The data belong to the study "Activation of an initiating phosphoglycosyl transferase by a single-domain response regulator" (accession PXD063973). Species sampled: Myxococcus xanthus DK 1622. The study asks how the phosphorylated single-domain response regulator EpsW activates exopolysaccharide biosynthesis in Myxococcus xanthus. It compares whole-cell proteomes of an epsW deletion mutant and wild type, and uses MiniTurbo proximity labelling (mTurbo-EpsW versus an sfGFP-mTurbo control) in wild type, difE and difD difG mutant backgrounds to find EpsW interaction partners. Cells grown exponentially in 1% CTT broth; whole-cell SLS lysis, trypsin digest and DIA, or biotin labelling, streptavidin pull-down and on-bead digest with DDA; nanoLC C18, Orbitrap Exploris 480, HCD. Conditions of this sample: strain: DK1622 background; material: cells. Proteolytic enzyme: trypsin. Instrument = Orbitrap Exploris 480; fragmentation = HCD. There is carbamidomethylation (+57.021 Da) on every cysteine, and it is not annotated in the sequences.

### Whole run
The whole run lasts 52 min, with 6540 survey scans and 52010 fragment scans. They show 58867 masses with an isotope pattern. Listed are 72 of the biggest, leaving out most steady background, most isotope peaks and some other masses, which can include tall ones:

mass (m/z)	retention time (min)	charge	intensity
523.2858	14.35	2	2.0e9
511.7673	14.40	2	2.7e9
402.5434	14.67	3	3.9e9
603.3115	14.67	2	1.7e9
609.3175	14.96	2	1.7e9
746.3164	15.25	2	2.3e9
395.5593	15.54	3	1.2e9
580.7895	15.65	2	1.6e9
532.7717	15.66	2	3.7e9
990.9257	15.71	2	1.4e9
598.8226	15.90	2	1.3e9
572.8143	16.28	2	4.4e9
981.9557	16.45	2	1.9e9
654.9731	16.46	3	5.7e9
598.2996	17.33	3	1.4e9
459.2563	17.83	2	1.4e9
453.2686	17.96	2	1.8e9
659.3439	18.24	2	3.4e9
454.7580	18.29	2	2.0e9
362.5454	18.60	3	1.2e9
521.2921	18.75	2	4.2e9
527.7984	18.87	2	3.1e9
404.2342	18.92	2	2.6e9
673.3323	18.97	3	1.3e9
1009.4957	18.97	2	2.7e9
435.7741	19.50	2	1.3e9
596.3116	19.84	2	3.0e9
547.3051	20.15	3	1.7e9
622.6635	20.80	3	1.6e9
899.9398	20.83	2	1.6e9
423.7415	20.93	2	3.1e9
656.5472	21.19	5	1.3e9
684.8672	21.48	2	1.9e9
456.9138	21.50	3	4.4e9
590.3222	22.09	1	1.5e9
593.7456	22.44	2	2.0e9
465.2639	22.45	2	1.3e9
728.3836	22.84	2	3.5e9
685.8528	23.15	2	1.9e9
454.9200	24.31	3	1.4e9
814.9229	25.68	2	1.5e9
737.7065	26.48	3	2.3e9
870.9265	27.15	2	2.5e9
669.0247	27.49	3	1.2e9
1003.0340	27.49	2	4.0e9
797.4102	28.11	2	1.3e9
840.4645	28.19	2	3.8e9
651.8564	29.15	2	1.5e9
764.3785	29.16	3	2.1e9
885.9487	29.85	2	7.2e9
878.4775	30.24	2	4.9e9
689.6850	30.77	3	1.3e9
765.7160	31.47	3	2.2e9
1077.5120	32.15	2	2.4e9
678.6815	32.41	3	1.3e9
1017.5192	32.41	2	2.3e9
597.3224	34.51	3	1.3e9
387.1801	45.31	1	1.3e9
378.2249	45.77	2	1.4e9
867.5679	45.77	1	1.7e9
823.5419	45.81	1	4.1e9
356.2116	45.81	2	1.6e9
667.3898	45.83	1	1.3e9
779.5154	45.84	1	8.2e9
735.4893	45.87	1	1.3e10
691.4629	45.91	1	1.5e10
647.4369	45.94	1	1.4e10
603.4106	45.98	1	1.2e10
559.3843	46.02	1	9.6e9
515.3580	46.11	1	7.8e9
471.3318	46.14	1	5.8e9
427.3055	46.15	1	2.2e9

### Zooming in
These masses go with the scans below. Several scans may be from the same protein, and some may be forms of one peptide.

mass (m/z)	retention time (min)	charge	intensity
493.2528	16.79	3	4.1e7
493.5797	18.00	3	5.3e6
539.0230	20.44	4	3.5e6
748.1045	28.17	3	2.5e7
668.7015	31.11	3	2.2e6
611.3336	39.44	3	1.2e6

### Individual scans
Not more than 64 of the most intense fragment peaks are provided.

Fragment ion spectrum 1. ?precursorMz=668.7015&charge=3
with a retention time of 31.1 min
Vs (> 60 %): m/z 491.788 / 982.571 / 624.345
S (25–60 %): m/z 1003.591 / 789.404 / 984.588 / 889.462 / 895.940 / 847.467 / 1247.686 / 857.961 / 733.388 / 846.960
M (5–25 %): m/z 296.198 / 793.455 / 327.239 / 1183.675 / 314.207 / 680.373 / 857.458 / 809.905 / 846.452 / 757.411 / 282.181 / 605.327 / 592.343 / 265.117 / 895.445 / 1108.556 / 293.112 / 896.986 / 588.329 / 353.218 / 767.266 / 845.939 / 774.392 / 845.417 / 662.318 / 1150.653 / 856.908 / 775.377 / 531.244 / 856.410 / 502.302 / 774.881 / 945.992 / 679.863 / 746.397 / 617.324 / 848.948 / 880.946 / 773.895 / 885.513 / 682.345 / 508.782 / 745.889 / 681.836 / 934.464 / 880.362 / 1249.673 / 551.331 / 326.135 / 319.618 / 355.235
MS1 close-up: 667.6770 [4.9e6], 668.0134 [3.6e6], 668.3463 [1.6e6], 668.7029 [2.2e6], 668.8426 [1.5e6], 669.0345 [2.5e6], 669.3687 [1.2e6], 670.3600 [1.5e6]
Marked peaks: y4 (551.331); y5 +E (680.373); y6 +L (793.455); y8 +PL (1003.591); y8^2 (502.302); y10 +PM[+15.9949] (1247.686); y10^2 (624.345); y12^2 +NE (745.889); y13^2 +S (789.404); y14^2 +L (845.939); y15^2 +S (889.462); b3 +LLS (314.207); b7 (757.411); y10-CH4SO^2 (592.343); y11-H2O^2 (679.863); y15-CH4SO^2 (857.458); y15-NH3^2 (880.946); b3-H2O (296.198); y12^2 M+1 (746.397); y15-CH4SO^2 M+1 (857.961)
Top candidate: LLSLSNEPM[+15.9949]PLLETFKR, very high

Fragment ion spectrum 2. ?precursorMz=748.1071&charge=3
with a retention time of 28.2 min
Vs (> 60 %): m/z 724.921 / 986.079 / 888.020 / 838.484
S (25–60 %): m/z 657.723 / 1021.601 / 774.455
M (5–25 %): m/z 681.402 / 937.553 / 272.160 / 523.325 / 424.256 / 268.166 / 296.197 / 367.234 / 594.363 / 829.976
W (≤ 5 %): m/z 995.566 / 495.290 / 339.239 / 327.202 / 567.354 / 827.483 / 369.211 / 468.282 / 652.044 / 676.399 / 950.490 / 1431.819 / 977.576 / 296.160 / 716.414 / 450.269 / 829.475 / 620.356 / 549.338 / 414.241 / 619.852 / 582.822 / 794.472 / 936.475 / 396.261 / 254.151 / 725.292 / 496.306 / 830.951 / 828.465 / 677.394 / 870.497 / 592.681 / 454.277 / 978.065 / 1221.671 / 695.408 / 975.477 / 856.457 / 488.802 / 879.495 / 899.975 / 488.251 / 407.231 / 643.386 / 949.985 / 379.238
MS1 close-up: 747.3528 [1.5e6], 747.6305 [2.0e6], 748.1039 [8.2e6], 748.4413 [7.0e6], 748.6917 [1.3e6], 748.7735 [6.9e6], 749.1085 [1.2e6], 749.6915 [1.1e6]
Marked peaks: y6 (643.386); y8^2 +PS (414.241); y10 +PA (995.566); y12^2 +SR (619.852); y13^2 +L (676.399); y14^2 +P (724.921); y15^2 +V (774.455); y16^2 +Q (838.484); y17^2 +V (888.020); y18^2 +V (937.553); y19^2 +P (986.079); y19^3 (657.723); y20^2 +A (1021.601); y20^3 (681.402); b3 +TVA (272.160); b4 +P (369.211); b5 +V (468.282); b6 +V (567.354); b7 +Q (695.408); b8 +V (794.472); y12-NH3 (1221.671); y14-NH3 (1431.819); y14-NH3^2 (716.414); y16-H2O^2 (829.475); y16-NH3^2 (829.976); b3-H2O (254.151); b5-H2O (450.269); b6-H2O (549.338); b7-H2O (677.394); int VAP (268.166); int PVV (296.197); int VVQ (327.202); int VAPV (367.234); int PVVQ (424.256); int PLSR (454.277); int PVVQV (523.325); y12^2 M+1 (620.356)
Top candidate: TVAPVVQVPLSRPAPSVLANAR, very high

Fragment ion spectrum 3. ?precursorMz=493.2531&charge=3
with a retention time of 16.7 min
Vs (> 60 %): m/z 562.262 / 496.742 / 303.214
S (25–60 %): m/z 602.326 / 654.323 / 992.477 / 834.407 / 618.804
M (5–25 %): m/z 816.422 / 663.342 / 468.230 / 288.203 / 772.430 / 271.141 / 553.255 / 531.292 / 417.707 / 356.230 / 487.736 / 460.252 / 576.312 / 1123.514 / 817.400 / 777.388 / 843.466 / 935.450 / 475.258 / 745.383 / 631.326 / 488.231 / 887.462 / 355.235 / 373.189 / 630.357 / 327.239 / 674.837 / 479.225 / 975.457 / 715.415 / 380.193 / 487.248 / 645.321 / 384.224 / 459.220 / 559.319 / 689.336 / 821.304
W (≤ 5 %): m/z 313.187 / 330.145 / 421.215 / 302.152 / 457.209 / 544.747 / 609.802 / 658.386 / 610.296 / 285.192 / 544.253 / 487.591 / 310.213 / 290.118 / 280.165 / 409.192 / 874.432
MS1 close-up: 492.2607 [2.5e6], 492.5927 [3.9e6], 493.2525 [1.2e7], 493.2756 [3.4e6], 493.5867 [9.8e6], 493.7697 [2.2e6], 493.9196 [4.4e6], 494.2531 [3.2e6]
Marked peaks: y2 +KR (303.214); y4 +GD (475.258); y5 +T (576.312); y6 +S (663.342); y7 +N (777.388); y8 +G (834.407); y8^2 (417.707); y9 +T (935.450); y9^2 (468.230); y10 +G (992.477); y10^2 (496.742); y11 +M (1123.514); y11^2 (562.262); y12^2 +L (618.804); y13^2 +A (654.323); b4 (355.235); y7-H2O^2 (380.193); y8-NH3^2 (409.192); y10-NH3 (975.457); y10-H2O^2 (487.736); y10-NH3^2 (488.231); y11-H2O^2 (553.255); y12-H2O^2 (609.802); y12-NH3^2 (610.296); a4 (327.239); parent-H2O^3 (487.248); int MGT (290.118); int LMG (302.152); int ALMG (373.189)
Top candidate: GIALMGTGNSTGDKR, very high
Probable co-eluting peptide: AAAGIAAGDLR, charge 2, m/z 493.28; its peaks: b4 (271.141); y2 (288.203); b5 (384.224); y4 (460.252); y5 (531.292); y6 (602.326); y7 (715.415); y8 (772.430); y9 (843.466)

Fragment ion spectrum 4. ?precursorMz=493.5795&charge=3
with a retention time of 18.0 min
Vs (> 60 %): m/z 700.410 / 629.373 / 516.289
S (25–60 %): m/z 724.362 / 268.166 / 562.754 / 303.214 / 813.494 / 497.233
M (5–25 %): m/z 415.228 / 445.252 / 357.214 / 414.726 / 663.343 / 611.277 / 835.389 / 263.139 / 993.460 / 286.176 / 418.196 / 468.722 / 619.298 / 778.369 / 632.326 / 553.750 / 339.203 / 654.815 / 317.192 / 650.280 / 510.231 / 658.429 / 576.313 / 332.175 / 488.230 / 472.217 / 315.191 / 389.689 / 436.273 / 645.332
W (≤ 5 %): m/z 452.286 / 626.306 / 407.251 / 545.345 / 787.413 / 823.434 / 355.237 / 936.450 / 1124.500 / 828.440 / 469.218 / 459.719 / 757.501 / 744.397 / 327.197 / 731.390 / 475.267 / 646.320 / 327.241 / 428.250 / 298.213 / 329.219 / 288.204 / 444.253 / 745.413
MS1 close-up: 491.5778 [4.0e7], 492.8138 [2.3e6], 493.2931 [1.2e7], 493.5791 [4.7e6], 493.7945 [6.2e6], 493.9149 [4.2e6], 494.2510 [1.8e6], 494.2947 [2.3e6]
Relative to scan 3, the neutral mass is about 0.98 Da heavier. Recurring here: that scan's b4, y2, y4, y5 and y6. Moved by the same mass, divided by the ion's charge: scan 3's y7 to 778.369, y8 to 835.389, y8^2 to 418.196, y9 to 936.450, y9^2 to 468.722.
Marked peaks: y2 +KR (303.214); y4 +GD (475.267); y5 +T (576.313); y6 +S (663.343); y6^2 (332.175); y7 +N[+0.9840] (778.369); y7^2 (389.689); y8 +G (835.389); y8^2 (418.196); y9 +T (936.450); y9^2 (468.722); y10 +G (993.460); y10^2 (497.233); y11 +M (1124.500); y11^2 (562.754); y12^2 +L (619.298); y13^2 +A (654.815); b4 (355.237); y6-H2O (645.332); y6-NH3 (646.320); y9-H2O^2 (459.719); y10-H2O^2 (488.230); y11-H2O^2 (553.750); a4 (327.241); int IAL (298.213)
Top candidate: GIALMGTGN[+0.9840]STGDKR, very high

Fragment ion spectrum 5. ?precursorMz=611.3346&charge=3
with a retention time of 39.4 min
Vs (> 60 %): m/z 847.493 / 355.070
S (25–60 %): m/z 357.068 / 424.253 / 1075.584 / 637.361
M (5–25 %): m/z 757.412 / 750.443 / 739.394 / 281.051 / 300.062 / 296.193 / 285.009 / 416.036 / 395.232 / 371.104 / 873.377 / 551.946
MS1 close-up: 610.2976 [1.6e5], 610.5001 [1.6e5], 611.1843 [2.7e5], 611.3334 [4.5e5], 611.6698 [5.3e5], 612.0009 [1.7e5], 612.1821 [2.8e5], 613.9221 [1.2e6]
Marked peaks: y3 +TFK (395.232); y5 +LE (637.361); y6 +L (750.443); y7 +P (847.493); y7^2 (424.253); y9 +PM (1075.584); b7 (757.412); b3-H2O (296.193); b7-H2O (739.394)
Top candidate: LLSLSNEPMPLLETFK, high

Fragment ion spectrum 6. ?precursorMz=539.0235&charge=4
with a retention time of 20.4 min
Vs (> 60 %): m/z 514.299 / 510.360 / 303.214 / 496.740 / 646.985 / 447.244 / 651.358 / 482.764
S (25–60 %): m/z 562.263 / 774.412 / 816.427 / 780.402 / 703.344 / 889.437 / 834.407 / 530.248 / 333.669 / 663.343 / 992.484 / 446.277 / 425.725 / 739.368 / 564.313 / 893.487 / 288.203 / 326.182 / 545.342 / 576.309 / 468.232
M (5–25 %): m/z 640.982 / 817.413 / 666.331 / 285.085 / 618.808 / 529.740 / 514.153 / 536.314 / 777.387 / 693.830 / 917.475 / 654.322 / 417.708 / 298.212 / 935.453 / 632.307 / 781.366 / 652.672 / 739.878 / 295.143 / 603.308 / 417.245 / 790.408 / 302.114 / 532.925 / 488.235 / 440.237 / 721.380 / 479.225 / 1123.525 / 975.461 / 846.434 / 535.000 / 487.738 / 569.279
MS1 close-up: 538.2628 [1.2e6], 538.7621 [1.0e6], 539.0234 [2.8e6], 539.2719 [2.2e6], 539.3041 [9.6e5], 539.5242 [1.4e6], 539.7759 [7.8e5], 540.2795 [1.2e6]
Compared with scan 3, the neutral mass is about 675.33 Da heavier. Recurring here: that scan's y9, y9^2, y10, y10^2, y11, y11^2, y12^2 and y13^2.
Marked peaks: y2 +KR (303.214); y5 +TGD (576.309); y6 +S (663.343); y7 +N (777.387); y8 +G (834.407); y8^2 (417.708); y9 +T (935.453); y9^2 (468.232); y10 +G (992.484); y10^2 (496.740); y11 +M (1123.525); y11^2 (562.263); y12^2 +L (618.808); y13^2 +A (654.322); y15^2 +GI (739.368); y18^3 +SDK (603.308); y19^3 +M (646.985); b8 (846.434); b9 +A (917.475); y10-NH3 (975.461); y10-H2O^2 (487.738); y10-NH3^2 (488.235); int IAL (298.212)
Top candidate: TIMSDKGIALMGTGNSTGDKR, very high

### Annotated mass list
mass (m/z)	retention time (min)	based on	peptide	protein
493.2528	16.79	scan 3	GIALMGTGNSTGDKR	ftsZ
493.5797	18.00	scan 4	GIALMGTGN[+0.9840]STGDKR	ftsZ
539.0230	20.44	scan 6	TIMSDKGIALMGTGNSTGDKR	ftsZ
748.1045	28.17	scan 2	TVAPVVQVPLSRPAPSVLANAR	ftsZ
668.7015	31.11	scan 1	LLSLSNEPM[+15.9949]PLLETFKR	ftsZ
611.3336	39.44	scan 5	LLSLSNEPMPLLETFK	ftsZ

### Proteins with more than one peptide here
- Scans 1, 2, 3, 4, 5 and 6: 5 peptides of Cell division protein FtsZ (ftsZ, Q1D0T7). These scans cover residues 168-184, 215-235 and 325-346 of its 405 residues.